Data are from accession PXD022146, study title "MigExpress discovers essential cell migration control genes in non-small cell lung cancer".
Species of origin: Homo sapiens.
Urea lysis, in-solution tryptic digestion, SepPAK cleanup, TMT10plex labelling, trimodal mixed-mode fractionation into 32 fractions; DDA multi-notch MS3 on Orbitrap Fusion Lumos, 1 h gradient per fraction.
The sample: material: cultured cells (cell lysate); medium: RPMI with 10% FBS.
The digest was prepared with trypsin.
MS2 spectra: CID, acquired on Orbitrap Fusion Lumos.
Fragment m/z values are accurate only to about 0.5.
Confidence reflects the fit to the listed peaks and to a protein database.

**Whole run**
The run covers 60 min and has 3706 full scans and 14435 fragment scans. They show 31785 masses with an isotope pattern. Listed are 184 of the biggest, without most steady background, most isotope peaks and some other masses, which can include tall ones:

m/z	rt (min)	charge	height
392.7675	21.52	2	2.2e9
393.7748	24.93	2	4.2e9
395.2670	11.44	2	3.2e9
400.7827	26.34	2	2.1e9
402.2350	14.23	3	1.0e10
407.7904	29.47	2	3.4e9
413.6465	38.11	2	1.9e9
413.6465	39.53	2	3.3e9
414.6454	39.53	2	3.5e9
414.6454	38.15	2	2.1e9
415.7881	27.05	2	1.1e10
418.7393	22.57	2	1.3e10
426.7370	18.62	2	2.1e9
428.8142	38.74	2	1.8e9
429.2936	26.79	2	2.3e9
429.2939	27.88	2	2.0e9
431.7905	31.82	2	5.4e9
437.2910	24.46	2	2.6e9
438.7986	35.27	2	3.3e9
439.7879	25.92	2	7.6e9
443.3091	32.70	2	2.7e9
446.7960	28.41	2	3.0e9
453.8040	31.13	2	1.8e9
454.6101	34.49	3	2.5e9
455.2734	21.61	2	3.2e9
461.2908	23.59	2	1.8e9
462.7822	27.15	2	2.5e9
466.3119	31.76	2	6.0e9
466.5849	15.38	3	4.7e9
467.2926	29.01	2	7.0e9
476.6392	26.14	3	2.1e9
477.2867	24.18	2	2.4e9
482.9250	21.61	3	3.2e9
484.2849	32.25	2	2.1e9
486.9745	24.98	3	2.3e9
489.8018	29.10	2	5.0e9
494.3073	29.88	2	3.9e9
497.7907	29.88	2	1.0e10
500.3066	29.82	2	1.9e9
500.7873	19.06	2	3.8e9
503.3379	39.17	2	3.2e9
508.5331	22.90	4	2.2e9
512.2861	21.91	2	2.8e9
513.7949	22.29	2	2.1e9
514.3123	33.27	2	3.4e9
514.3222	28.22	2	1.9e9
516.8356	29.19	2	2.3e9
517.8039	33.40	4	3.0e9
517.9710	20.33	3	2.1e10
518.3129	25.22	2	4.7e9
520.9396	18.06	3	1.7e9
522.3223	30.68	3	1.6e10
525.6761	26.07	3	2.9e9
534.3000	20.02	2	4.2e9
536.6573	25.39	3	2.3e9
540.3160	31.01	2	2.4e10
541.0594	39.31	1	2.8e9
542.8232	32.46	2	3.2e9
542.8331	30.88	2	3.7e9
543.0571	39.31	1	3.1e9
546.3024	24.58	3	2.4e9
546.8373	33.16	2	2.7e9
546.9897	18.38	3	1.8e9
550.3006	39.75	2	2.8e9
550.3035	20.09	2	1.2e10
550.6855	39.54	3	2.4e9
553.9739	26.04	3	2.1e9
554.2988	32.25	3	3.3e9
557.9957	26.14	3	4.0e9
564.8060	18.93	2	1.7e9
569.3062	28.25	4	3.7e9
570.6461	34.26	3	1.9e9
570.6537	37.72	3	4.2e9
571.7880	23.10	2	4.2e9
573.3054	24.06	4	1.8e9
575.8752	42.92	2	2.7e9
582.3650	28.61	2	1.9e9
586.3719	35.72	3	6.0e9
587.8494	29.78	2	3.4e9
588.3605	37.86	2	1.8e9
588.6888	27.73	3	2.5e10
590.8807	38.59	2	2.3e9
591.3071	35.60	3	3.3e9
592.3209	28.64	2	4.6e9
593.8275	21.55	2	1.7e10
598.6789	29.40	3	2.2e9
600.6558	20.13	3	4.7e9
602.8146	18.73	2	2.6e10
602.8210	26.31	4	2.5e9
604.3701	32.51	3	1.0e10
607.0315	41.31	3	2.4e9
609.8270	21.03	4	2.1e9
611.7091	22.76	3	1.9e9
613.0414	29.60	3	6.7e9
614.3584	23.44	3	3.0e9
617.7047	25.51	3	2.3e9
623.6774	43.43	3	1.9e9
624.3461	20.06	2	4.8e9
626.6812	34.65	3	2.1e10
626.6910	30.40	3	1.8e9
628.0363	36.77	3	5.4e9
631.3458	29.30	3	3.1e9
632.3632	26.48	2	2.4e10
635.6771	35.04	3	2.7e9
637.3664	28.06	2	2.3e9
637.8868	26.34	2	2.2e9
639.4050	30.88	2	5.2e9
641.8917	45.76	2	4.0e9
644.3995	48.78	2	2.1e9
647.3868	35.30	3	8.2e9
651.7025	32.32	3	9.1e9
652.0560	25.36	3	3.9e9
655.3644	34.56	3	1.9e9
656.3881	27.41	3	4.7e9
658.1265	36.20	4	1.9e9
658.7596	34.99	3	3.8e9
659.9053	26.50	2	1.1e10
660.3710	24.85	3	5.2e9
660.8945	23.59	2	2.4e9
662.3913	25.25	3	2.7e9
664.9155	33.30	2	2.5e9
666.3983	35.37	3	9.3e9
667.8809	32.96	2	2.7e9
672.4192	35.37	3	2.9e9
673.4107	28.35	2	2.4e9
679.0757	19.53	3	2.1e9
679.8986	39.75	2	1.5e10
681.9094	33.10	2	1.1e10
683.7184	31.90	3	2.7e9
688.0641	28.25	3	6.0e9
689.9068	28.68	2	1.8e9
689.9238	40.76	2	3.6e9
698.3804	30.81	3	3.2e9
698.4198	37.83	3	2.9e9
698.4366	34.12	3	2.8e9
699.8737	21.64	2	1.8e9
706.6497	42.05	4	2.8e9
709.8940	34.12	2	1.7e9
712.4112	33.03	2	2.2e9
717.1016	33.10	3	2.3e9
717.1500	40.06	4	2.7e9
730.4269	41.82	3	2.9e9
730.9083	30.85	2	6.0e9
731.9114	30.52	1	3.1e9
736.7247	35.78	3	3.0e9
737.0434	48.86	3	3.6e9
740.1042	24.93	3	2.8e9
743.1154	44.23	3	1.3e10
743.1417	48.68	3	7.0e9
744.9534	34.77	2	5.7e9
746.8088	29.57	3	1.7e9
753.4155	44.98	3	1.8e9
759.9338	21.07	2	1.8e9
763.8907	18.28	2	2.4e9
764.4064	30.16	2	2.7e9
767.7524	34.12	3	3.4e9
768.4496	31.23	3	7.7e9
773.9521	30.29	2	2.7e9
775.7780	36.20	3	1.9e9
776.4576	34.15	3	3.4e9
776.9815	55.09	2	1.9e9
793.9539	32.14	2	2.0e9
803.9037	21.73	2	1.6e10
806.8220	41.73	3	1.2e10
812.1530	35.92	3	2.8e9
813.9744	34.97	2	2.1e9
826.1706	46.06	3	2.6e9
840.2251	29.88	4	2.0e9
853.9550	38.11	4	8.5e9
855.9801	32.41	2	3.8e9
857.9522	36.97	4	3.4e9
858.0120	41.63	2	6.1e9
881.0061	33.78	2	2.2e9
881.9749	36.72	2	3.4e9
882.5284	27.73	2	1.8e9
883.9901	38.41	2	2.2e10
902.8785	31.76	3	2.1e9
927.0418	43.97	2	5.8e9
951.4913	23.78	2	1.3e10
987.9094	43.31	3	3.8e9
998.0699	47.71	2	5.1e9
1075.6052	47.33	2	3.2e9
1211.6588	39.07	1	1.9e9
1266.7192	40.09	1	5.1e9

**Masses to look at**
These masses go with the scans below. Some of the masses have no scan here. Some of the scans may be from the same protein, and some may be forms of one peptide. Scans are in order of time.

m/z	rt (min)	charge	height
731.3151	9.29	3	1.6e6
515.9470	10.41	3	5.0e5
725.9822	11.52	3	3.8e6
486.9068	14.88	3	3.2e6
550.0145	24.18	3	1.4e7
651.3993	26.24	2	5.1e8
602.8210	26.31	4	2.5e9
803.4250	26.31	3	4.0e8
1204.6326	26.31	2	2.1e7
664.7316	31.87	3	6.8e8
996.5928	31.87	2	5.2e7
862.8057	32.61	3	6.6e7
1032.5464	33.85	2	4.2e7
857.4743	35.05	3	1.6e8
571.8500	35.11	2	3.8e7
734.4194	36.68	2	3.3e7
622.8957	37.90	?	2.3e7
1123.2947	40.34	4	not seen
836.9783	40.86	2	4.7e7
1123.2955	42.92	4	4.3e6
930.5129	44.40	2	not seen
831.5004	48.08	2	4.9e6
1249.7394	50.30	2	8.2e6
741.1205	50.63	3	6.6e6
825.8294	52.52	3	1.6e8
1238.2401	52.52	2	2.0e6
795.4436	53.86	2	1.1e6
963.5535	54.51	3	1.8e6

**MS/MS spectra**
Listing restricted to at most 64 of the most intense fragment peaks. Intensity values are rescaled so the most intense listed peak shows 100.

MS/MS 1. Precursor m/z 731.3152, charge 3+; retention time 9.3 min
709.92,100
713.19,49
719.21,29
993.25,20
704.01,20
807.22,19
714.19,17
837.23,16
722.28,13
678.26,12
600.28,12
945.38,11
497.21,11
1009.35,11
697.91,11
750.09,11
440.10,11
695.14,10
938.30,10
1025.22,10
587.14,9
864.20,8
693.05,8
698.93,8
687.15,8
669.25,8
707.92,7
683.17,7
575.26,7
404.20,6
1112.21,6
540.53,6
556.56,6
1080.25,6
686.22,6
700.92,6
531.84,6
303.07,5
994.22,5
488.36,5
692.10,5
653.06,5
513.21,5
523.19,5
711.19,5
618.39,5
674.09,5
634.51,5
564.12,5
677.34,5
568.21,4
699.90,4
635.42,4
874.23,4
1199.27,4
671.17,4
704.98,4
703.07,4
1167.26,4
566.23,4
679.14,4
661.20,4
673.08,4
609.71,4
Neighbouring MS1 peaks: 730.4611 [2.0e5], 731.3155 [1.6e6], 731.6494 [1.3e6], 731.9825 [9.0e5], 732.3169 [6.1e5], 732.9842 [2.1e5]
Identified fragments:
| m/z | ion |
|---|---|
| 303.07 | y2 |
| 440.10 | y3 |
| 587.14 | y4 |
| 750.09 | y5 |
| 837.23 | y6 |
| 938.30 | y7 |
| 1025.22 | y8 |
| 513.21 | y8²⁺ |
| 556.56 | y9²⁺ |
| 600.28 | y10²⁺ |
| 693.05 | y12²⁺ |
| 404.20 | b2 |
| 564.12 | b3 |
| 807.22 | b5 |
| 864.20 | b6 |
| 993.25 | b7 |
| 497.21 | b7²⁺ |
| 1080.25 | b8 |
| 1167.26 | b9 |
| 722.28 | b12²⁺ |
| 945.38 | b15²⁺ |
| 1009.35 | b16²⁺ |
| 661.20 | b4-NH3 |
| 713.19 | b12-H2O²⁺ |
| 678.26 | b4 or b11²⁺ |
| 994.22 | b7+i |
Rank 1: [+229.1629]-SSC[+57.0215]NEGESSSTSYM[+15.9949]HQR
Assignment confidence: secure

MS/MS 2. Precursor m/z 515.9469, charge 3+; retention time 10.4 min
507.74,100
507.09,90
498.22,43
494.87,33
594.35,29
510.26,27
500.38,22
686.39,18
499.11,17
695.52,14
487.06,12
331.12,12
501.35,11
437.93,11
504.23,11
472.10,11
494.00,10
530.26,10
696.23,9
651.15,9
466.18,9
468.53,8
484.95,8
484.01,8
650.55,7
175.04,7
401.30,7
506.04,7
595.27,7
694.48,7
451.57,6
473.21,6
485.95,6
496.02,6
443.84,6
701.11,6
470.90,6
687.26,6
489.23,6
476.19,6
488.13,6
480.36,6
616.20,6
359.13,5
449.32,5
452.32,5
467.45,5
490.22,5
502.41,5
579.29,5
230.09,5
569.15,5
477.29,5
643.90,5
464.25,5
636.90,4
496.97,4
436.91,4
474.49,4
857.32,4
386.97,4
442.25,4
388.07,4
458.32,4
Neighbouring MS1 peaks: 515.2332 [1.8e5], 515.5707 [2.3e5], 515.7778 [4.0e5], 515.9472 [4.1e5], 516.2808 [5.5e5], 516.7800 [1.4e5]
Identified fragments:
| m/z | ion |
|---|---|
| 175.04 | y1 |
| 487.06 | y4 |
| 616.20 | y5 |
| 401.30 | b5²⁺ |
| 466.18 | b6²⁺ |
| 530.26 | b7²⁺ |
| 651.15 | b9²⁺ |
| 686.39 | b10²⁺ |
| 498.22 | b2-NH3 |
| 331.12 | a1 |
| 507.74 | y9-H2O²⁺ or y9-NH3²⁺ |
| 594.35 | y10²⁺ or b8²⁺ |
| 510.26 | precursor-H2O³⁺ |
| 499.11 | b2-NH3+i |
Rank 1: [+229.1629]-ERASQEEQIAR
Assignment confidence: secure

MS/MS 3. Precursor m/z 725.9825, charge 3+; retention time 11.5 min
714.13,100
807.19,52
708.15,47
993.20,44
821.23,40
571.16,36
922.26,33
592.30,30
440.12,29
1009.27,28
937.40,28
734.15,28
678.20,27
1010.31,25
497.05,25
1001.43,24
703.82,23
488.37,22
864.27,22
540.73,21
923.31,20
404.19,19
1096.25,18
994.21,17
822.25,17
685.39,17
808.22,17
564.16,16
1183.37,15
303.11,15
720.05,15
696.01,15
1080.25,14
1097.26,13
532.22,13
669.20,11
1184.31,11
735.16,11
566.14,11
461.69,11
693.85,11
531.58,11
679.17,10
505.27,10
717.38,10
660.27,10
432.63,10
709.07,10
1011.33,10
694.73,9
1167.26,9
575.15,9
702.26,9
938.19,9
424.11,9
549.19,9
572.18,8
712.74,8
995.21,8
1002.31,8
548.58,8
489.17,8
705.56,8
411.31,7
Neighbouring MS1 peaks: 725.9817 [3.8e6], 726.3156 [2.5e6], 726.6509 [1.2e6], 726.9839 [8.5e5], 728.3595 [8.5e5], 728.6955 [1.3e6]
Relative to scan 1, the neutral mass is about 16.00 Da lighter. Shared peaks include scan 1's b3, b5, b6, b7, b8, b9, y2 and y3. Moved by the same mass, divided by the ion's charge: scan 1's b15²⁺ to 937.40, b16²⁺ to 1001.43, y4 to 571.16, y5 to 734.15, y6 to 821.23.
Identified fragments:
| m/z | ion |
|---|---|
| 303.11 | y2 |
| 440.12 | y3 |
| 571.16 | y4 |
| 734.15 | y5 |
| 821.23 | y6 |
| 411.31 | y6²⁺ |
| 922.26 | y7 |
| 461.69 | y7²⁺ |
| 1009.27 | y8 |
| 505.27 | y8²⁺ |
| 1096.25 | y9 |
| 548.58 | y9²⁺ |
| 1183.37 | y10 |
| 592.30 | y10²⁺ |
| 685.39 | y12²⁺ |
| 564.16 | b3 |
| 678.20 | b4 |
| 807.19 | b5 |
| 864.27 | b6 |
| 993.20 | b7 |
| 1080.25 | b8 |
| 540.73 | b8²⁺ |
| 1167.26 | b9 |
| 937.40 | b15²⁺ |
| 1001.43 | b16²⁺ |
| 531.58 | b8-H2O²⁺ |
| 575.15 | b9-H2O²⁺ |
| 669.20 | b11-H2O²⁺ |
| 712.74 | b12-H2O²⁺ |
| 404.19 | b2 or b5²⁺ |
| 720.05 | precursor-H2O³⁺ |
| 572.18 | y4+i |
| 679.17 | b4+i |
| 735.16 | y5+i |
| 808.22 | b5+i |
| 822.25 | y6+i |
| 923.31 | y7+i |
| 994.21 | b7+i |
| 1097.26 | y9+i |
| 1184.31 | y10+i |
Rank 1: [+229.1629]-SSC[+57.0215]NEGESSSTSYMHQR
Assignment confidence: secure

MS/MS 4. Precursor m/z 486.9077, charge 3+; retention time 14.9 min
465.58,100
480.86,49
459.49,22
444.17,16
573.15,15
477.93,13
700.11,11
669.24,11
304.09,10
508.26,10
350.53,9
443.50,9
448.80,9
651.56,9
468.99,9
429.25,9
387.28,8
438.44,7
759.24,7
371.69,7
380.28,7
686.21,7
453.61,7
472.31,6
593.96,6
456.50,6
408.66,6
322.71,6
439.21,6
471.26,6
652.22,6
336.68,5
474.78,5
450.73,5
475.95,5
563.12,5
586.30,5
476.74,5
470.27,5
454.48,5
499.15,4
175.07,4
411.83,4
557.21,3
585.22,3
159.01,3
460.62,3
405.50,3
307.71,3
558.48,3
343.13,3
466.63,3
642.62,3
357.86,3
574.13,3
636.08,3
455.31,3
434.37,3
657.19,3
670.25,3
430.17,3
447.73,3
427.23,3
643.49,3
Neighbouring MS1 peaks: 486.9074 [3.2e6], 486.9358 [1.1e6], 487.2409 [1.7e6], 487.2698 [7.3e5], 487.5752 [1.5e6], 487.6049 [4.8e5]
Identified fragments:
| m/z | ion |
|---|---|
| 175.07 | y1 |
| 343.13 | y3 |
| 444.17 | y4 |
| 573.15 | y5 |
| 759.24 | y6 |
| 448.80 | y7²⁺ |
| 563.12 | b3 |
| 700.11 | b4 |
| 350.53 | b4²⁺ |
| 443.50 | b5²⁺ |
| 508.26 | b6²⁺ |
| 480.86 | precursor-H2O³⁺ |
| 159.01 | Imm-W |
| 574.13 | y5+i |
Rank 1: [+229.1629]-M[+15.9949]ADHWETAPR
Assignment confidence: secure

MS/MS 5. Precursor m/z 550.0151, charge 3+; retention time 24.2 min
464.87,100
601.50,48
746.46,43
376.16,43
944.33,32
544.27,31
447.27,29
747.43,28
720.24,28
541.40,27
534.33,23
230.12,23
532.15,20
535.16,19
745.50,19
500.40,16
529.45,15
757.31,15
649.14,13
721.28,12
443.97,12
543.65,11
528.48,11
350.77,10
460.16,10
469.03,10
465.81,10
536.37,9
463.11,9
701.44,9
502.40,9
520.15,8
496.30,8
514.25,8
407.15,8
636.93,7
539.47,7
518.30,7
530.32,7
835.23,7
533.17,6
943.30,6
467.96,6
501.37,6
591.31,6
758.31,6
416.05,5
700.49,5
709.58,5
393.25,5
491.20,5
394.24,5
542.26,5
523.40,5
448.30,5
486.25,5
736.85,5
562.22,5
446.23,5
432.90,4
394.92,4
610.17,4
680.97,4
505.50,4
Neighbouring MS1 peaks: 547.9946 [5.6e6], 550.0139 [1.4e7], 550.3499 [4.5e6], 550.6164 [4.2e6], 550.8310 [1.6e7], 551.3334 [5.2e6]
Identified fragments:
| m/z | ion |
|---|---|
| 376.16 | y1 |
| 447.27 | y2 |
| 562.22 | y3 |
| 649.14 | y4 |
| 720.24 | y5 |
| 835.23 | y6 |
| 700.49 | b2 |
| 350.77 | b2²⁺ |
| 464.87 | b4²⁺ |
| 500.40 | b5²⁺ |
| 543.65 | b6²⁺ |
| 601.50 | b7²⁺ |
| 636.93 | b8²⁺ |
| 448.30 | y2+i |
| 721.28 | y5+i |
Rank 1: [+229.1629]-K[+229.1629]LLDASDAK[+229.1629]
Assignment confidence: secure

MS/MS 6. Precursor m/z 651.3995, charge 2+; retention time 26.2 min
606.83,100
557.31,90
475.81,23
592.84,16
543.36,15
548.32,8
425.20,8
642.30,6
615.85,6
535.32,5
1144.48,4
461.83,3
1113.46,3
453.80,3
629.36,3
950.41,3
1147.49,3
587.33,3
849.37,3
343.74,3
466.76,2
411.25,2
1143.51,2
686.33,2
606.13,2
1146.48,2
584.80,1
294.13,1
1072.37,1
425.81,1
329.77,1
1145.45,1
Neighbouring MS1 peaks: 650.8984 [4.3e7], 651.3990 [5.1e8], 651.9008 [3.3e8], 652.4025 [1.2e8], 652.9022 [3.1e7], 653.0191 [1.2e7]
Identified fragments:
| m/z | ion |
|---|---|
| 587.33 | b1 |
| 686.33 | b2 |
| 849.37 | b3 |
| 950.41 | b4 |
| 475.81 | b4²⁺ |
| 1113.46 | b5 |
| 557.31 | b5²⁺ |
| 606.83 | b6²⁺ |
| 548.32 | b5-H2O²⁺ |
| 642.30 | precursor-H2O²⁺ |
Rank 1: [+229.1629]-K[+229.1629]VYTYVA
Assignment confidence: secure

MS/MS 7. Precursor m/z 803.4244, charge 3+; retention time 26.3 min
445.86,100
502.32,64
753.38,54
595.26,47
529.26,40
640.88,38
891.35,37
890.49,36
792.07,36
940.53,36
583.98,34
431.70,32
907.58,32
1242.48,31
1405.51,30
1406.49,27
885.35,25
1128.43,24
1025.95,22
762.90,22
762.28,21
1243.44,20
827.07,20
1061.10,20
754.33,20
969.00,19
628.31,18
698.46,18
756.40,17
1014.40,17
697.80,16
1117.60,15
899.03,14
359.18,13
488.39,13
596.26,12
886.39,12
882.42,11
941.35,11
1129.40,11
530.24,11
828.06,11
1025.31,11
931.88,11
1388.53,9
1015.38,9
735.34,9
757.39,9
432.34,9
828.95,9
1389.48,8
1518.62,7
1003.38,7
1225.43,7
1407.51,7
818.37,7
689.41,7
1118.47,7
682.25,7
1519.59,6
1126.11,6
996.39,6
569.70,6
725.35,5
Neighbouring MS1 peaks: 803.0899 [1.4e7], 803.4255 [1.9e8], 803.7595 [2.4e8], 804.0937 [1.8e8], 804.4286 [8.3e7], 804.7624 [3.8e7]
Identified fragments:
| m/z | ion |
|---|---|
| 359.18 | y3 |
| 529.26 | y5 |
| 628.31 | y6 |
| 756.40 | y7 |
| 885.35 | y8 |
| 1014.40 | y9 |
| 1128.43 | y10 |
| 1242.48 | y11 |
| 1405.51 | y12 |
| 1518.62 | y13 |
| 907.58 | y16²⁺ |
| 595.26 | b3 |
| 682.25 | b4 |
| 753.38 | b5 |
| 890.49 | b6 |
| 445.86 | b6²⁺ |
| 1003.38 | b7 |
| 502.32 | b7²⁺ |
| 583.98 | b8²⁺ |
| 640.88 | b9²⁺ |
| 697.80 | b10²⁺ |
| 762.28 | b11²⁺ |
| 827.07 | b12²⁺ |
| 891.35 | b13²⁺ |
| 940.53 | b14²⁺ |
| 969.00 | b15²⁺ |
| 1025.95 | b16²⁺ |
| 1061.10 | b17²⁺ |
| 1117.60 | b18²⁺ |
| 996.39 | y9-H2O |
| 1225.43 | y11-NH3 |
| 1388.53 | y12-NH3 |
| 735.34 | b5-H2O |
| 725.35 | a5 |
| 882.42 | b13-NH3²⁺ or b13-H2O²⁺ |
| 931.88 | b14-NH3²⁺ or b14-H2O²⁺ |
| 530.24 | y5+i |
| 596.26 | b3+i |
| 754.33 | b5+i |
| 757.39 | y7+i |
| 886.39 | y8+i |
| 1015.38 | y9+i |
| 1129.40 | y10+i |
| 1243.44 | y11+i |
| 1389.48 | y12-NH3+i |
| 1406.49 | y12+i |
| 1519.59 | y13+i |
Rank 1: [+229.1629]-HIDSAHLYNNEEQVGLAIR
Assignment confidence: secure

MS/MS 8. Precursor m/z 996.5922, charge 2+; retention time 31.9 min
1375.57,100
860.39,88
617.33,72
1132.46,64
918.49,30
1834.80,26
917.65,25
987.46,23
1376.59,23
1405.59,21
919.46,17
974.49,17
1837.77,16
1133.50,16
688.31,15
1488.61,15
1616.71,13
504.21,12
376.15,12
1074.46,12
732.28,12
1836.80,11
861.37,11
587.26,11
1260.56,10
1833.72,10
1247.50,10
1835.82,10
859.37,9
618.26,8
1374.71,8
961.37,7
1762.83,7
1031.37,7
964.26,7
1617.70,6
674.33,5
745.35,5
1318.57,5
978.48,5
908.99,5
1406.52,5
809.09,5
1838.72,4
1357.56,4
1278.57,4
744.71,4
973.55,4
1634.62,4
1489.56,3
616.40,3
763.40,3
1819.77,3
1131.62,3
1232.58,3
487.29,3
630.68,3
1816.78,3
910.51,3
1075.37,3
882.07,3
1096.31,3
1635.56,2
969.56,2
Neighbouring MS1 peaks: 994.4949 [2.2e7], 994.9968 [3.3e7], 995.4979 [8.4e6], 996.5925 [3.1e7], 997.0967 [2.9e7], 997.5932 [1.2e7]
Identified fragments:
| m/z | ion |
|---|---|
| 376.15 | y1 |
| 504.21 | y2 |
| 617.33 | y3 |
| 732.28 | y4 |
| 918.49 | y5 |
| 1031.37 | y6 |
| 1132.46 | y7 |
| 1247.50 | y8 |
| 1318.57 | y9 |
| 1405.59 | y10 |
| 587.26 | b1 |
| 674.33 | b2 |
| 745.35 | b3 |
| 860.39 | b4 |
| 961.37 | b5 |
| 1074.46 | b6 |
| 1260.56 | b7 |
| 630.68 | b7²⁺ |
| 1375.57 | b8 |
| 688.31 | b8²⁺ |
| 1488.61 | b9 |
| 1616.71 | b10 |
| 487.29 | y2-NH3 |
| 1357.56 | b8-H2O |
| 1232.58 | a7 |
| 987.46 | precursor-H2O²⁺ |
| 618.26 | y3+i |
| 861.37 | b4+i |
| 919.46 | y5+i |
| 1075.37 | b6+i |
| 1133.50 | y7+i |
| 1376.59 | b8+i |
| 1406.52 | y10+i |
| 1489.56 | b9+i |
| 1617.70 | b10+i |
Rank 1: [+229.1629]-K[+229.1629]SADTLWDIQK[+229.1629]
Assignment confidence: secure

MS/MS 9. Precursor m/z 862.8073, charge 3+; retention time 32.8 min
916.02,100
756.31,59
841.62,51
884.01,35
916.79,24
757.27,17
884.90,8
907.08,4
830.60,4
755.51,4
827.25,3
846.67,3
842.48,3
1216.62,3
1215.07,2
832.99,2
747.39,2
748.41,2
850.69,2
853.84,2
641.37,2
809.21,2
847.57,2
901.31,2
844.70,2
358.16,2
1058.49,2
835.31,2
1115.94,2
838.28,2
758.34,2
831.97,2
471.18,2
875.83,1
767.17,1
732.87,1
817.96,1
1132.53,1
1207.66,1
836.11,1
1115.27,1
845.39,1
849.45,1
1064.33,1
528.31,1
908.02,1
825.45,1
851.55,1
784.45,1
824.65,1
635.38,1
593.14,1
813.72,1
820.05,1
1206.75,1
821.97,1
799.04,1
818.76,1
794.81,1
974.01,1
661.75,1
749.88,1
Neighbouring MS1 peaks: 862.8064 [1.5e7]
Identified fragments:
| m/z | ion |
|---|---|
| 747.39 | y5 |
| 916.02 | y15²⁺ |
| 641.37 | b4 |
| 756.31 | b5 |
| 827.25 | y6-NH3 |
| 907.08 | y15-H2O²⁺ |
| 757.27 | b5+i |
Rank 1: [+229.1629]-QIGIDPPRGVLM[+15.9949]YGPPGC[+57.0215]GK[+229.1629]
Assignment confidence: secure

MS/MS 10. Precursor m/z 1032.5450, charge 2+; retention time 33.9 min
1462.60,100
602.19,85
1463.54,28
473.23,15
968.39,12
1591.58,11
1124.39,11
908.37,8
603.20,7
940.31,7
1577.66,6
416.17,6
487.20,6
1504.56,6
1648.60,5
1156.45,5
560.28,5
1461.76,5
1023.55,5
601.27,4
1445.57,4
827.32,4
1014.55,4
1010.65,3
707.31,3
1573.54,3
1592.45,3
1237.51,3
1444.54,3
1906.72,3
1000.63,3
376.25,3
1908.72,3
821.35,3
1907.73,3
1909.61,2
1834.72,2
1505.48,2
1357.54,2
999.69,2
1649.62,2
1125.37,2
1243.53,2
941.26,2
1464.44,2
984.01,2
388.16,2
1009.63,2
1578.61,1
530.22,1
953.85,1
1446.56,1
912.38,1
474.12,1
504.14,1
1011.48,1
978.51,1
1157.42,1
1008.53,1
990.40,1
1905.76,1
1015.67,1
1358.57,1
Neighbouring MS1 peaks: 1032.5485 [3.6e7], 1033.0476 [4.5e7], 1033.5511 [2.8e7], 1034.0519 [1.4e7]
Identified fragments:
| m/z | ion |
|---|---|
| 376.25 | y1 |
| 473.23 | y2 |
| 560.28 | y3 |
| 707.31 | y4 |
| 821.35 | y5 |
| 908.37 | y6 |
| 1124.39 | y8 |
| 1237.51 | y9 |
| 1462.60 | y11 |
| 1577.66 | y12 |
| 1648.60 | y13 |
| 416.17 | b1 |
| 487.20 | b2 |
| 602.19 | b3 |
| 827.32 | b5 |
| 940.31 | b6 |
| 1156.45 | b8 |
| 1243.53 | b9 |
| 1357.54 | b10 |
| 1504.56 | b11 |
| 1591.58 | b12 |
| 1444.54 | y11-H2O |
| 1445.57 | y11-NH3 |
| 1573.54 | b12-H2O |
| 388.16 | a1 |
| 1023.55 | precursor-H2O²⁺ |
| 474.12 | y2+i |
| 603.20 | b3+i |
| 941.26 | b6+i |
| 1125.37 | y8+i |
| 1157.42 | b8+i |
| 1358.57 | b10+i |
| 1446.56 | y11-NH3+i |
| 1463.54 | y11+i |
| 1505.48 | b11+i |
| 1578.61 | y12+i |
| 1592.45 | b12+i |
| 1649.62 | y13+i |
Rank 1: [+229.1629]-WADPQISESNFSPK[+229.1629]
Assignment confidence: secure

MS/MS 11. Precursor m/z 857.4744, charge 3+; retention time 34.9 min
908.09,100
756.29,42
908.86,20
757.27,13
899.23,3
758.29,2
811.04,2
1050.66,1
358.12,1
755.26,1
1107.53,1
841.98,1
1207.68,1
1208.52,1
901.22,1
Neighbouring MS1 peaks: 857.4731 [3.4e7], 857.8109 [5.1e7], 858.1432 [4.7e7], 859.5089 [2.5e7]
Identified fragments:
| m/z | ion |
|---|---|
| 908.09 | y15²⁺ |
| 756.29 | b5 |
| 757.27 | b5+i |
Rank 1: [+229.1629]-QIGIDPPRGVLMYGPPGC[+57.0215]GK[+229.1629]
Assignment confidence: probable

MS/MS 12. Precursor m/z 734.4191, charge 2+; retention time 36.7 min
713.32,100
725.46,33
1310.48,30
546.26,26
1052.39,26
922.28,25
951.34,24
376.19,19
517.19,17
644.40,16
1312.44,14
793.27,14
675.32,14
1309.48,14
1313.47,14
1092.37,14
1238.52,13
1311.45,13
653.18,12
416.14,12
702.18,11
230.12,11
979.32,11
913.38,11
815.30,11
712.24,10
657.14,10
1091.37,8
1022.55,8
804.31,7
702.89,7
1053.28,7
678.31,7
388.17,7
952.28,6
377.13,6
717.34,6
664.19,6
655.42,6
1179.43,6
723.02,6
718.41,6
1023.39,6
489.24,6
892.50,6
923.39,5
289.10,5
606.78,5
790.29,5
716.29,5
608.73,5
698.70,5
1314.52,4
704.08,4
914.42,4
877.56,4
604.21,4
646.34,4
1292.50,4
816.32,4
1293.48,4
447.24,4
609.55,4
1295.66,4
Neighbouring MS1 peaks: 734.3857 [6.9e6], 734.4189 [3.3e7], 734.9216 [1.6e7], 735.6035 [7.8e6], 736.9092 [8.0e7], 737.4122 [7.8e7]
Identified fragments:
| m/z | ion |
|---|---|
| 376.19 | y1 |
| 546.26 | y3 |
| 675.32 | y4 |
| 804.31 | y5 |
| 951.34 | y6 |
| 1052.39 | y7 |
| 416.14 | b1 |
| 517.19 | b2 |
| 664.19 | b3 |
| 793.27 | b4 |
| 922.28 | b5 |
| 979.32 | b6 |
| 1092.37 | b7 |
| 646.34 | b3-H2O |
| 388.17 | a1 |
| 725.46 | precursor-H2O²⁺ |
| 377.13 | y1+i |
| 923.39 | b5+i |
| 952.28 | y6+i |
| 1053.28 | y7+i |
Rank 1: [+229.1629]-WTFEEGIK[+229.1629]
Assignment confidence: secure

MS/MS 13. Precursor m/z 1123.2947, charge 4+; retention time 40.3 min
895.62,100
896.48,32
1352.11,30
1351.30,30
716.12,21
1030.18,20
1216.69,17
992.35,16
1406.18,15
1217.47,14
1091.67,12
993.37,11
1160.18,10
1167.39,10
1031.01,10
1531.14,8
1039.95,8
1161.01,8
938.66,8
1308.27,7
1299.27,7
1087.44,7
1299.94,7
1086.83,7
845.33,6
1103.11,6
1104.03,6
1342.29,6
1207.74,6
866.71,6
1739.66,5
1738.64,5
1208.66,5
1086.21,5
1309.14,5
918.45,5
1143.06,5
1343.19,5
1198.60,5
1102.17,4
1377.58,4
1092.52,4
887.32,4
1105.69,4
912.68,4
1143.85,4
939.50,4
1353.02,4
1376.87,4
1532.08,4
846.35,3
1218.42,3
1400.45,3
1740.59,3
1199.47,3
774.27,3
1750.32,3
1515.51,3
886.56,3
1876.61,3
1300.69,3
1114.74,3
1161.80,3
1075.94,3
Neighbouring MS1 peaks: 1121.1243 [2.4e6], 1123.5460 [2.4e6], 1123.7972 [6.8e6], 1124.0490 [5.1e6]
Identified fragments:
| m/z | ion |
|---|---|
| 716.12 | y13²⁺ |
| 895.62 | y16²⁺ |
| 1030.18 | y19²⁺ |
| 1143.06 | y21²⁺ |
| 1308.27 | y23²⁺ |
| 1091.67 | y28³⁺ |
| 774.27 | b6 |
| 845.33 | b7 |
| 992.35 | b8 |
| 1377.58 | b11 |
| 1738.64 | b14 |
| 1160.18 | b18²⁺ |
| 1216.69 | b19²⁺ |
| 1351.30 | b22²⁺ |
| 846.35 | b7+i |
| 993.37 | b8+i |
| 1739.66 | b14+i |
Rank 1: [+229.1629]-SNTGGQAFPQC[+57.0215]VFDHW[+15.9949]QILPGDPFDNSSRPSQVVAETR
Assignment confidence: outside chance

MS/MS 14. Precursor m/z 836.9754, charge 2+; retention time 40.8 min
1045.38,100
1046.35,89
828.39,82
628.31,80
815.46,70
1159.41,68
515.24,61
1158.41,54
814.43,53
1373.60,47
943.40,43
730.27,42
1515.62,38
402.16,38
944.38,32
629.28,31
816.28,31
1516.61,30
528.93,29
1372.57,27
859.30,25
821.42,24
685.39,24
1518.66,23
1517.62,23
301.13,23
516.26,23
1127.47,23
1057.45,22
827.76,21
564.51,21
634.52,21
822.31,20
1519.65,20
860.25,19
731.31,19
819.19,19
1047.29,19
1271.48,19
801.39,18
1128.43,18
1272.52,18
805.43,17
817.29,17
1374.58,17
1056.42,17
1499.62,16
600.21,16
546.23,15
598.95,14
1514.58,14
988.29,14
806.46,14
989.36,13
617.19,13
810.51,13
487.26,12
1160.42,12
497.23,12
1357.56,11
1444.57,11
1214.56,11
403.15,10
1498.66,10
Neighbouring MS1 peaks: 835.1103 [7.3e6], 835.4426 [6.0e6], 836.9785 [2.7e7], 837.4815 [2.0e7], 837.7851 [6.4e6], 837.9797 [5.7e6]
Identified fragments:
| m/z | ion |
|---|---|
| 546.23 | y6 |
| 617.19 | y7 |
| 730.27 | y8 |
| 859.30 | y9 |
| 988.29 | y10 |
| 1045.38 | y11 |
| 1158.41 | y12 |
| 1271.48 | y13 |
| 1372.57 | y14 |
| 301.13 | b1 |
| 402.16 | b2 |
| 515.24 | b3 |
| 628.31 | b4 |
| 685.39 | b5 |
| 814.43 | b6 |
| 943.40 | b7 |
| 1056.42 | b8 |
| 1127.47 | b9 |
| 1214.56 | b10 |
| 1498.66 | b14 |
| 497.23 | b3-H2O |
| 487.26 | a3 |
| 600.21 | y7-NH3 or a4 |
| 827.76 | precursor-H2O²⁺ |
| 403.15 | b2+i |
| 516.26 | b3+i |
| 629.28 | b4+i |
| 731.31 | y8+i |
| 944.38 | b7+i |
| 1128.43 | b9+i |
| 1272.52 | y13+i |
Rank 1: [+229.1629]-ATLLGEELASAAAAR
Assignment confidence: secure

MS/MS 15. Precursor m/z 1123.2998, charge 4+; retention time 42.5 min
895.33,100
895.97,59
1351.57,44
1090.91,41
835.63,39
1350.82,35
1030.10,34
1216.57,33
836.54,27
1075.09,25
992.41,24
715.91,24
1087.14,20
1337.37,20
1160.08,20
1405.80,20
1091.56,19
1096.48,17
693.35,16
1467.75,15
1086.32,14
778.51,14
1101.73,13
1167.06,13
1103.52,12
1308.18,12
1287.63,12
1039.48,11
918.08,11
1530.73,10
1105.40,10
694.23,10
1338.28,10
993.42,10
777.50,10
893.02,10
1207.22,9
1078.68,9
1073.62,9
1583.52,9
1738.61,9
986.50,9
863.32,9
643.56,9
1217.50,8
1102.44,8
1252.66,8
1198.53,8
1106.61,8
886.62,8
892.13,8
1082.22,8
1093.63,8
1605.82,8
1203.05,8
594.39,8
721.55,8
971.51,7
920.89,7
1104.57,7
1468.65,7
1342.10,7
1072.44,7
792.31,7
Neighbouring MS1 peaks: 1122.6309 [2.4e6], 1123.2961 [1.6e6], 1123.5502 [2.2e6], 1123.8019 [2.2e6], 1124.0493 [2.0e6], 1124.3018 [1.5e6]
Identified fragments:
| m/z | ion |
|---|---|
| 986.50 | y9 |
| 715.91 | y13²⁺ |
| 895.33 | y16²⁺ |
| 1030.10 | y19²⁺ |
| 1207.22 | y22²⁺ |
| 1308.18 | y23²⁺ |
| 1167.06 | y30³⁺ |
| 992.41 | b8 |
| 1738.61 | b14 |
| 1039.48 | b16²⁺ |
| 1103.52 | b17²⁺ |
| 1160.08 | b18²⁺ |
| 1216.57 | b19²⁺ |
| 1351.57 | b22²⁺ |
| 1530.73 | b25²⁺ |
| 1405.80 | b36³⁺ |
| 1072.44 | b9-NH3 |
| 1605.82 | b13-H2O |
| 1342.10 | b22-H2O²⁺ |
| 993.42 | b8+i |
Rank 1: [+229.1629]-SNTGGQAFPQC[+57.0215]VFDHW[+15.9949]QILPGDPFDNSSRPSQVVAETR
Assignment confidence: uncertain

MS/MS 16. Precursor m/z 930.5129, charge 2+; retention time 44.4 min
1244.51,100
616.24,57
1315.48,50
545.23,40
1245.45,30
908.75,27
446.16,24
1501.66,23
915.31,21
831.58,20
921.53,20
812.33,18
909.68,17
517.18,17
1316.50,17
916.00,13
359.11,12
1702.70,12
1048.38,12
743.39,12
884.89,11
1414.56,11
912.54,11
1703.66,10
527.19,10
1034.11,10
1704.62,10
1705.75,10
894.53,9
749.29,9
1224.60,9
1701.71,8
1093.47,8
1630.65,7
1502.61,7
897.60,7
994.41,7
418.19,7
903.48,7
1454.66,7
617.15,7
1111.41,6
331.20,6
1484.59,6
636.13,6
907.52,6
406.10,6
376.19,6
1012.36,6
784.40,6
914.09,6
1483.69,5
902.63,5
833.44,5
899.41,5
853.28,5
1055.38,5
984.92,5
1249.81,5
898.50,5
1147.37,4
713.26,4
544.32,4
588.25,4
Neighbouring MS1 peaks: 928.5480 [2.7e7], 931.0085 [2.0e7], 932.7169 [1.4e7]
Identified fragments:
| m/z | ion |
|---|---|
| 406.10 | y3 |
| 636.13 | y5 |
| 749.29 | y6 |
| 1048.38 | y9 |
| 1147.37 | y10 |
| 1244.51 | y11 |
| 1315.48 | y12 |
| 1414.56 | y13 |
| 1501.66 | y14 |
| 359.11 | b1 |
| 446.16 | b2 |
| 545.23 | b3 |
| 616.24 | b4 |
| 713.26 | b5 |
| 812.33 | b6 |
| 1012.36 | b8 |
| 1111.41 | b9 |
| 1224.60 | b10 |
| 1454.66 | b12 |
| 1483.69 | y14-H2O |
| 1484.59 | y14-NH3 |
| 527.19 | b3-H2O |
| 907.52 | b7-H2O |
| 994.41 | b8-H2O |
| 1093.47 | b9-H2O |
| 331.20 | a1 |
| 418.19 | a2 |
| 517.18 | a3 |
| 588.25 | a4 |
| 784.40 | a6 |
| 921.53 | precursor-H2O²⁺ |
| 617.15 | b4+i |
| 1245.45 | y11+i |
| 1316.50 | y12+i |
| 1502.61 | y14+i |
Rank 1: [+229.1629]-ESVAPVLSVLTEC[+57.0215]AR
Assignment confidence: secure

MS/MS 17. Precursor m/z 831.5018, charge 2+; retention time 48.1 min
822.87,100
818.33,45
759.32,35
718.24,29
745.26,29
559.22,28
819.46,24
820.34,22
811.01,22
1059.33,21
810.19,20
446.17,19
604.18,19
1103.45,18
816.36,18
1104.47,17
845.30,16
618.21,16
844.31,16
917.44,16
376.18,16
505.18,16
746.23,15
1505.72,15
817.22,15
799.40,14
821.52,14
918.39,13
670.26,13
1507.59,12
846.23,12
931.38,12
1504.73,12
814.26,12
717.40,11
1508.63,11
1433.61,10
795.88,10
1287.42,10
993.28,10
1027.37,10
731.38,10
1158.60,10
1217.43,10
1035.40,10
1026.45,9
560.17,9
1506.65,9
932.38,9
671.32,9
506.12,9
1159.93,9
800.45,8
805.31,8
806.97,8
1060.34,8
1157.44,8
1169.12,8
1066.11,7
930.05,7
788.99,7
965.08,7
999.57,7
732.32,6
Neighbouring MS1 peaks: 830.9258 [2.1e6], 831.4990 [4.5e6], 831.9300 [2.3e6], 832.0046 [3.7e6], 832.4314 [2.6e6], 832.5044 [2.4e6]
Identified fragments:
| m/z | ion |
|---|---|
| 376.18 | y1 |
| 505.18 | y2 |
| 618.21 | y3 |
| 731.38 | y4 |
| 818.33 | y5 |
| 917.44 | y6 |
| 1103.45 | y7 |
| 446.17 | b2 |
| 559.22 | b3 |
| 745.26 | b4 |
| 844.31 | b5 |
| 931.38 | b6 |
| 1157.44 | b8 |
| 1026.45 | b7-H2O |
| 816.36 | a5 |
| 560.17 | b3+i |
| 746.23 | b4+i |
| 819.46 | y5+i |
| 932.38 | b6+i |
Rank 1: [+229.1629]-SELWVSLIEK[+229.1629]
Assignment confidence: secure

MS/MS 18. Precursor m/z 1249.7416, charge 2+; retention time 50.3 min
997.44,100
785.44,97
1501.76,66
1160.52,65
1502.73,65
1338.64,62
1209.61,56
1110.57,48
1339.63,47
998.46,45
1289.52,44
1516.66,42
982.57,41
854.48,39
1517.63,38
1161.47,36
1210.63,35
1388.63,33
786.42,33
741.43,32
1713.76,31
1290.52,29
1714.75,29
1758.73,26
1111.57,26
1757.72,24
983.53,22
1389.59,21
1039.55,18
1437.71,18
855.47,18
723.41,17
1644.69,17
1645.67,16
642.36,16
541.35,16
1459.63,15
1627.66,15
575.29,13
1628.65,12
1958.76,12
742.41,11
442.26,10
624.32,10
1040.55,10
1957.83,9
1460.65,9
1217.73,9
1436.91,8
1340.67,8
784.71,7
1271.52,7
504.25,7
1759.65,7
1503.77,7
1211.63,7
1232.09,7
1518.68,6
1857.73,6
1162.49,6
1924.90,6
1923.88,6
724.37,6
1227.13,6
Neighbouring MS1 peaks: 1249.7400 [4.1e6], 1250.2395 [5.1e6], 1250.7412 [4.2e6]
Identified fragments:
| m/z | ion |
|---|---|
| 504.25 | y2 |
| 575.29 | y3 |
| 785.44 | y5 |
| 997.44 | y7 |
| 1160.52 | y8 |
| 1289.52 | y9 |
| 1388.63 | y10 |
| 1459.63 | y11 |
| 1516.66 | y12 |
| 1644.69 | y13 |
| 1757.72 | y14 |
| 1957.83 | y16 |
| 442.26 | b2 |
| 541.35 | b3 |
| 642.36 | b4 |
| 741.43 | b5 |
| 854.48 | b6 |
| 982.57 | b7 |
| 1039.55 | b8 |
| 1110.57 | b9 |
| 1209.61 | b10 |
| 1338.64 | b11 |
| 1501.76 | b12 |
| 1713.76 | b14 |
| 1923.88 | b16 |
| 1271.52 | y9-H2O |
| 1627.66 | y13-NH3 |
| 624.32 | b4-H2O |
| 723.41 | b5-H2O |
| 742.41 | b5+i |
| 786.42 | y5+i |
| 855.47 | b6+i |
| 983.53 | b7+i |
| 998.46 | y7+i |
| 1040.55 | b8+i |
| 1111.57 | b9+i |
| 1161.47 | y8+i |
| 1210.63 | b10+i |
| 1290.52 | y9+i |
| 1339.63 | b11+i |
| 1389.59 | y10+i |
| 1460.65 | y11+i |
| 1502.73 | b12+i |
| 1517.63 | y12+i |
| 1628.65 | y13-NH3+i |
| 1645.67 | y13+i |
| 1714.75 | b14+i |
| 1758.73 | y14+i |
| 1924.90 | b16+i |
| 1958.76 | y16+i |
Rank 1: [+229.1629]-VLVTVIQGAVEYPDPIAQK[+229.1629]
Assignment confidence: secure

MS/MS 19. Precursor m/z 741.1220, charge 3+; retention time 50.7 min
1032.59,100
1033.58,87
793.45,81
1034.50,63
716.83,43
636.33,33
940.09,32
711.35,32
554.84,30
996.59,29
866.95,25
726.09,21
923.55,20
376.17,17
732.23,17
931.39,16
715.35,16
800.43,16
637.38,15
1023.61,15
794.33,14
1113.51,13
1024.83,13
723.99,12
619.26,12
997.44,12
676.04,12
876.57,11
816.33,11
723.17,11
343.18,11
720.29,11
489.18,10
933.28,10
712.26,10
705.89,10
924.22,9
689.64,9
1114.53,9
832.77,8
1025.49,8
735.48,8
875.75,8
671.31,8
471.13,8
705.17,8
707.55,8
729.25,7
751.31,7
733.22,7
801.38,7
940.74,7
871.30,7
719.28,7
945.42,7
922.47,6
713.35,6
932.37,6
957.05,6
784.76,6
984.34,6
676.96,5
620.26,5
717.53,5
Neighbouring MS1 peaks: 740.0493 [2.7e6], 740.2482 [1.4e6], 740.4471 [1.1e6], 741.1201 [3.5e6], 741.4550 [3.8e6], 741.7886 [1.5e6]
Identified fragments:
| m/z | ion |
|---|---|
| 376.17 | y1 |
| 489.18 | y2 |
| 636.33 | y3 |
| 751.31 | y4 |
| 554.84 | y5²⁺ |
| 676.04 | y7²⁺ |
| 711.35 | y8²⁺ |
| 832.77 | y10²⁺ |
| 940.09 | y12²⁺ |
| 343.18 | b1 |
| 671.31 | b4 |
| 800.43 | b5 |
| 871.30 | b6 |
| 984.34 | b7 |
| 1113.51 | b8 |
| 793.45 | b10²⁺ |
| 923.55 | b12²⁺ |
| 619.26 | y6²⁺ or y3-NH3 |
| 866.95 | b11²⁺ or y11-H2O²⁺ |
| 637.38 | y3+i |
| 801.38 | b5+i |
| 1114.53 | b8+i |
Rank 1: [+229.1629]-LQSLEAIEK[+229.1629]DFLK[+229.1629]
Assignment confidence: secure

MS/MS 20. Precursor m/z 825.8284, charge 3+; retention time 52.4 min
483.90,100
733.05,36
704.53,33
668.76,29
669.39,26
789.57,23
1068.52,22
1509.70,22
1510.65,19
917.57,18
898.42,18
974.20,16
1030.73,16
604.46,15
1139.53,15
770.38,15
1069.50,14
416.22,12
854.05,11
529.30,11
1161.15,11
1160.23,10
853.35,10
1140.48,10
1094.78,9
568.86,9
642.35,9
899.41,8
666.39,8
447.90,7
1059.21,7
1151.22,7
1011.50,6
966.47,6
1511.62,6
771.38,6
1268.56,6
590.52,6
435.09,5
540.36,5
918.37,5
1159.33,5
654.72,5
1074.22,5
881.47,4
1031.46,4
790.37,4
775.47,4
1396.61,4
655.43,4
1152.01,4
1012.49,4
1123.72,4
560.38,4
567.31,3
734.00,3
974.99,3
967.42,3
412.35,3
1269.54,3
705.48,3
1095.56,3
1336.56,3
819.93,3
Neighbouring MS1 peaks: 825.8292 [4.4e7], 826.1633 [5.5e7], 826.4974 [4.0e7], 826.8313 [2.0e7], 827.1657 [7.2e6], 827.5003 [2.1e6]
Identified fragments:
| m/z | ion |
|---|---|
| 416.22 | y4 |
| 529.30 | y5 |
| 642.35 | y6 |
| 770.38 | y7 |
| 898.42 | y8 |
| 1011.50 | y9 |
| 1068.52 | y10 |
| 1139.53 | y11 |
| 1268.56 | y12 |
| 1396.61 | y14 |
| 1509.70 | y15 |
| 1074.22 | y21²⁺ |
| 966.47 | b7 |
| 483.90 | b7²⁺ |
| 540.36 | b8²⁺ |
| 568.86 | b9²⁺ |
| 604.46 | b10²⁺ |
| 1336.56 | b11 |
| 668.76 | b11²⁺ |
| 704.53 | b12²⁺ |
| 733.05 | b13²⁺ |
| 789.57 | b14²⁺ |
| 853.35 | b15²⁺ |
| 917.57 | b16²⁺ |
| 974.20 | b17²⁺ |
| 1030.73 | b18²⁺ |
| 1059.21 | b19²⁺ |
| 1094.78 | b20²⁺ |
| 1151.22 | b21²⁺ |
| 881.47 | y8-NH3 |
| 567.31 | b3-NH3 |
| 666.39 | b4-NH3 |
| 771.38 | y7+i |
| 899.41 | y8+i |
| 967.42 | b7+i |
| 1012.49 | y9+i |
| 1069.50 | y10+i |
| 1140.48 | y11+i |
| 1269.54 | y12+i |
| 1510.65 | y15+i |
Rank 1: [+229.1629]-VVRVPADLGAEAGLQQLLGALR
Assignment confidence: secure

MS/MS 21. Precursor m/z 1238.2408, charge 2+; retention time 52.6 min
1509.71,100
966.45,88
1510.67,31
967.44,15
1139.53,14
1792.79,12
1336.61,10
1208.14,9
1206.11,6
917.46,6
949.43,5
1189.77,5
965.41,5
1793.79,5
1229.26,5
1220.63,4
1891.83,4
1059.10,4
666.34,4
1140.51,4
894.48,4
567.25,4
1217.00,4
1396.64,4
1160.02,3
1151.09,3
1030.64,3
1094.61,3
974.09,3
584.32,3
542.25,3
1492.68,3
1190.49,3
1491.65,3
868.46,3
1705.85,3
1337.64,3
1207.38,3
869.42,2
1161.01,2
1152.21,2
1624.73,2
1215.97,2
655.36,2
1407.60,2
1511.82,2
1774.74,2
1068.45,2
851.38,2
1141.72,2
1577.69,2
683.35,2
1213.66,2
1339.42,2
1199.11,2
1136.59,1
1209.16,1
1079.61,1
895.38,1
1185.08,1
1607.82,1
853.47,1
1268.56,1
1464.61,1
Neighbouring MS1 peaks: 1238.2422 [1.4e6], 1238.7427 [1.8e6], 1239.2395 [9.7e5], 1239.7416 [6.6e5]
The same neutral mass as scan 20, in a different charge state and at about the same time. Recurring here: scan 20's b11, b16²⁺, b19²⁺, b20²⁺, b21²⁺, y11, y14 and y15.
Identified fragments:
| m/z | ion |
|---|---|
| 1139.53 | y11 |
| 1396.64 | y14 |
| 1509.71 | y15 |
| 1624.73 | y16 |
| 1792.79 | y18 |
| 1891.83 | y19 |
| 584.32 | b3 |
| 683.35 | b4 |
| 851.38 | b6 |
| 966.45 | b7 |
| 1136.59 | b9 |
| 1336.61 | b11 |
| 1705.85 | b15 |
| 917.46 | b16²⁺ |
| 1059.10 | b19²⁺ |
| 1094.61 | b20²⁺ |
| 1151.09 | b21²⁺ |
| 1491.65 | y15-H2O |
| 1492.68 | y15-NH3 |
| 567.25 | b3-NH3 |
| 666.34 | b4-NH3 |
| 949.43 | b7-NH3 |
| 1190.49 | b10-NH3 |
| 1229.26 | precursor-H2O²⁺ |
| 967.44 | b7+i |
| 1140.51 | y11+i |
| 1337.64 | b11+i |
| 1510.67 | y15+i |
| 1793.79 | y18+i |
Rank 1: [+229.1629]-VVRVPADLGAEAGLQQLLGALR
Assignment confidence: secure

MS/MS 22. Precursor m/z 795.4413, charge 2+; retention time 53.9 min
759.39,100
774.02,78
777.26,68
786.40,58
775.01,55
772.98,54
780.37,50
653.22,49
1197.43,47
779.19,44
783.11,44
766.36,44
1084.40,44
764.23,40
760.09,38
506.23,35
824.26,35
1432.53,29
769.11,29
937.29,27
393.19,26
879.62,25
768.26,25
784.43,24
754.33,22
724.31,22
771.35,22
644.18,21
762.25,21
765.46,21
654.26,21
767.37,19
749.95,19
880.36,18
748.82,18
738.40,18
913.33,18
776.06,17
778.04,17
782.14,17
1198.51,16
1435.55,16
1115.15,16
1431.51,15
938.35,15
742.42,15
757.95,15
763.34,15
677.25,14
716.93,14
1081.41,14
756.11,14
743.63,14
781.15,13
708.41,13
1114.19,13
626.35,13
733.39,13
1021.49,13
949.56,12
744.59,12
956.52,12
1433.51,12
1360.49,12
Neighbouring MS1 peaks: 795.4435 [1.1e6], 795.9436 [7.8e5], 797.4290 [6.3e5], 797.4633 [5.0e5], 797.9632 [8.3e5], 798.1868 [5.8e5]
Identified fragments:
| m/z | ion |
|---|---|
| 677.25 | y6 |
| 824.26 | y7 |
| 937.29 | y8 |
| 1084.40 | y9 |
| 1197.43 | y10 |
| 393.19 | b1 |
| 506.23 | b2 |
| 653.22 | b3 |
| 766.36 | b4 |
| 913.33 | b5 |
| 1081.41 | b7-H2O |
| 738.40 | a4 |
| 786.40 | precursor-H2O²⁺ |
| 654.26 | b3+i |
| 767.37 | b4+i |
| 938.35 | y8+i |
| 1198.51 | y10+i |
Rank 1: [+229.1629]-YLFIFSVANMR
Assignment confidence: secure

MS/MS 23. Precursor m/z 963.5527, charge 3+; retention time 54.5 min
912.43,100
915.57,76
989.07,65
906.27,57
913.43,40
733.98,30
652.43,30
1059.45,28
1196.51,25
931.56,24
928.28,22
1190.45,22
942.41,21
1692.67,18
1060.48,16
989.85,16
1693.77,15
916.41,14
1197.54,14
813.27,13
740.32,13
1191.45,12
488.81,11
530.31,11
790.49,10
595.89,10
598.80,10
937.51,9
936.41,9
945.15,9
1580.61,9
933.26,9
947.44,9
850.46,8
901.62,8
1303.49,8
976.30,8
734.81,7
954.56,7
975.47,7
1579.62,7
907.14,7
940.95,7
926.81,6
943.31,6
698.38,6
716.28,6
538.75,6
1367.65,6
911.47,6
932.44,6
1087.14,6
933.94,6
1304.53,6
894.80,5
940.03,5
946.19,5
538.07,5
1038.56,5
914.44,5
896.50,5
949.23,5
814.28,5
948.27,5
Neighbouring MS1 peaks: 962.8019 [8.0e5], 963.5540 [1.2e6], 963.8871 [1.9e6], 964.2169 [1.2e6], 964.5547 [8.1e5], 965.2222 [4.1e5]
Identified fragments:
| m/z | ion |
|---|---|
| 716.28 | y5 |
| 912.43 | y7 |
| 1059.45 | y8 |
| 1196.51 | y9 |
| 598.80 | y9²⁺ |
| 850.46 | y13²⁺ |
| 1038.56 | y16²⁺ |
| 813.27 | b5 |
| 976.30 | b6 |
| 488.81 | b6²⁺ |
| 1190.45 | b8 |
| 595.89 | b8²⁺ |
| 1303.49 | b9 |
| 652.43 | b9²⁺ |
| 733.98 | b10²⁺ |
| 1579.62 | b11 |
| 790.49 | b11²⁺ |
| 1692.67 | b12 |
| 915.57 | b13²⁺ |
| 989.07 | b14²⁺ |
| 530.31 | y3 or y8²⁺ |
| 906.27 | b19³⁺ or b13-H2O²⁺ |
| 814.28 | b5+i |
| 913.43 | y7+i |
| 1060.48 | y8+i |
| 1191.45 | b8+i |
| 1197.54 | y9+i |
| 1304.53 | b9+i |
| 1580.61 | b11+i |
| 1693.77 | b12+i |
Rank 1: [+229.1629]-NLQLDYVDLYLIHFPVSVK[+229.1629]PG
Assignment confidence: secure

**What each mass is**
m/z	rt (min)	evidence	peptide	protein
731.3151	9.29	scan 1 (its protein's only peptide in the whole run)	[+229.1629]-SSC[+57.0215]NEGESSSTSYM[+15.9949]HQR	MGA (rests on one peptide)
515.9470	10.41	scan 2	[+229.1629]-ERASQEEQIAR	PPL
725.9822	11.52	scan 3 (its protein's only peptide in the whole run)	[+229.1629]-SSC[+57.0215]NEGESSSTSYMHQR	MGA (rests on one peptide)
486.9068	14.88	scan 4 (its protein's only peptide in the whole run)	[+229.1629]-M[+15.9949]ADHWETAPR	YLPM1 (rests on one peptide)
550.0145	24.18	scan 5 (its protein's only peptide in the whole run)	[+229.1629]-K[+229.1629]LLDASDAK[+229.1629]	TCEA2 (rests on one peptide)
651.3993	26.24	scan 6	[+229.1629]-K[+229.1629]VYTYVA	CUL3
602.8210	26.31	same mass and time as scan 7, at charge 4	[+229.1629]-HIDSAHLYNNEEQVGLAIR	AKR1C1 (or a close relative)
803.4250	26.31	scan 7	[+229.1629]-HIDSAHLYNNEEQVGLAIR	AKR1C1 (or a close relative)
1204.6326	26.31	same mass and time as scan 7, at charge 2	[+229.1629]-HIDSAHLYNNEEQVGLAIR	AKR1C1 (or a close relative)
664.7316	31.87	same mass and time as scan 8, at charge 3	[+229.1629]-K[+229.1629]SADTLWDIQK[+229.1629]	LDHB
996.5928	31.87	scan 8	[+229.1629]-K[+229.1629]SADTLWDIQK[+229.1629]	LDHB
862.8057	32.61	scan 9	[+229.1629]-QIGIDPPRGVLM[+15.9949]YGPPGC[+57.0215]GK[+229.1629]	PSMC4
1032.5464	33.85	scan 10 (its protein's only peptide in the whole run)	[+229.1629]-WADPQISESNFSPK[+229.1629]	NUDT9 (rests on one peptide)
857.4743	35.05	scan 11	[+229.1629]-QIGIDPPRGVLMYGPPGC[+57.0215]GK[+229.1629]	PSMC4
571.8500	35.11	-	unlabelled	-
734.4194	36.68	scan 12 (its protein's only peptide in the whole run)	[+229.1629]-WTFEEGIK[+229.1629]	PRPF39 (rests on one peptide)
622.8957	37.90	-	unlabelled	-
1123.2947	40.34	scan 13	[+229.1629]-SNTGGQAFPQC[+57.0215]VFDHW[+15.9949]QILPGDPFDNSSRPSQVVAETR (only a guess)	EEF2, if the peptide is right
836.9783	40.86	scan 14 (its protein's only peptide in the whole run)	[+229.1629]-ATLLGEELASAAAAR	CALCOCO1 (rests on one peptide)
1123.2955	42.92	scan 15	[+229.1629]-SNTGGQAFPQC[+57.0215]VFDHW[+15.9949]QILPGDPFDNSSRPSQVVAETR (only a guess)	EEF2, if the peptide is right
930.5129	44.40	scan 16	[+229.1629]-ESVAPVLSVLTEC[+57.0215]AR	RIC8A
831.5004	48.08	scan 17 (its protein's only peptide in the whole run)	[+229.1629]-SELWVSLIEK[+229.1629]	CAPN7 (rests on one peptide)
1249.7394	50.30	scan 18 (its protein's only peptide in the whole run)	[+229.1629]-VLVTVIQGAVEYPDPIAQK[+229.1629]	XPOT (rests on one peptide)
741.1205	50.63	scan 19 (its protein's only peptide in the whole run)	[+229.1629]-LQSLEAIEK[+229.1629]DFLK[+229.1629]	FILIP1L (rests on one peptide)
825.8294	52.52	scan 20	[+229.1629]-VVRVPADLGAEAGLQQLLGALR	SPR
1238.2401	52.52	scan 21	[+229.1629]-VVRVPADLGAEAGLQQLLGALR	SPR
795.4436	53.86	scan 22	[+229.1629]-YLFIFSVANMR	MRTO4
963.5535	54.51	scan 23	[+229.1629]-NLQLDYVDLYLIHFPVSVK[+229.1629]PG	AKR1C1 (or a close relative)

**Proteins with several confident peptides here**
- Scans 7 and 23: 2 peptides of Aldo-keto reductase family 1 member C1 (AKR1C1, Q04828). These scans cover residues 48-66 and 105-125 of its 323 residues. Each could also come from a close relative.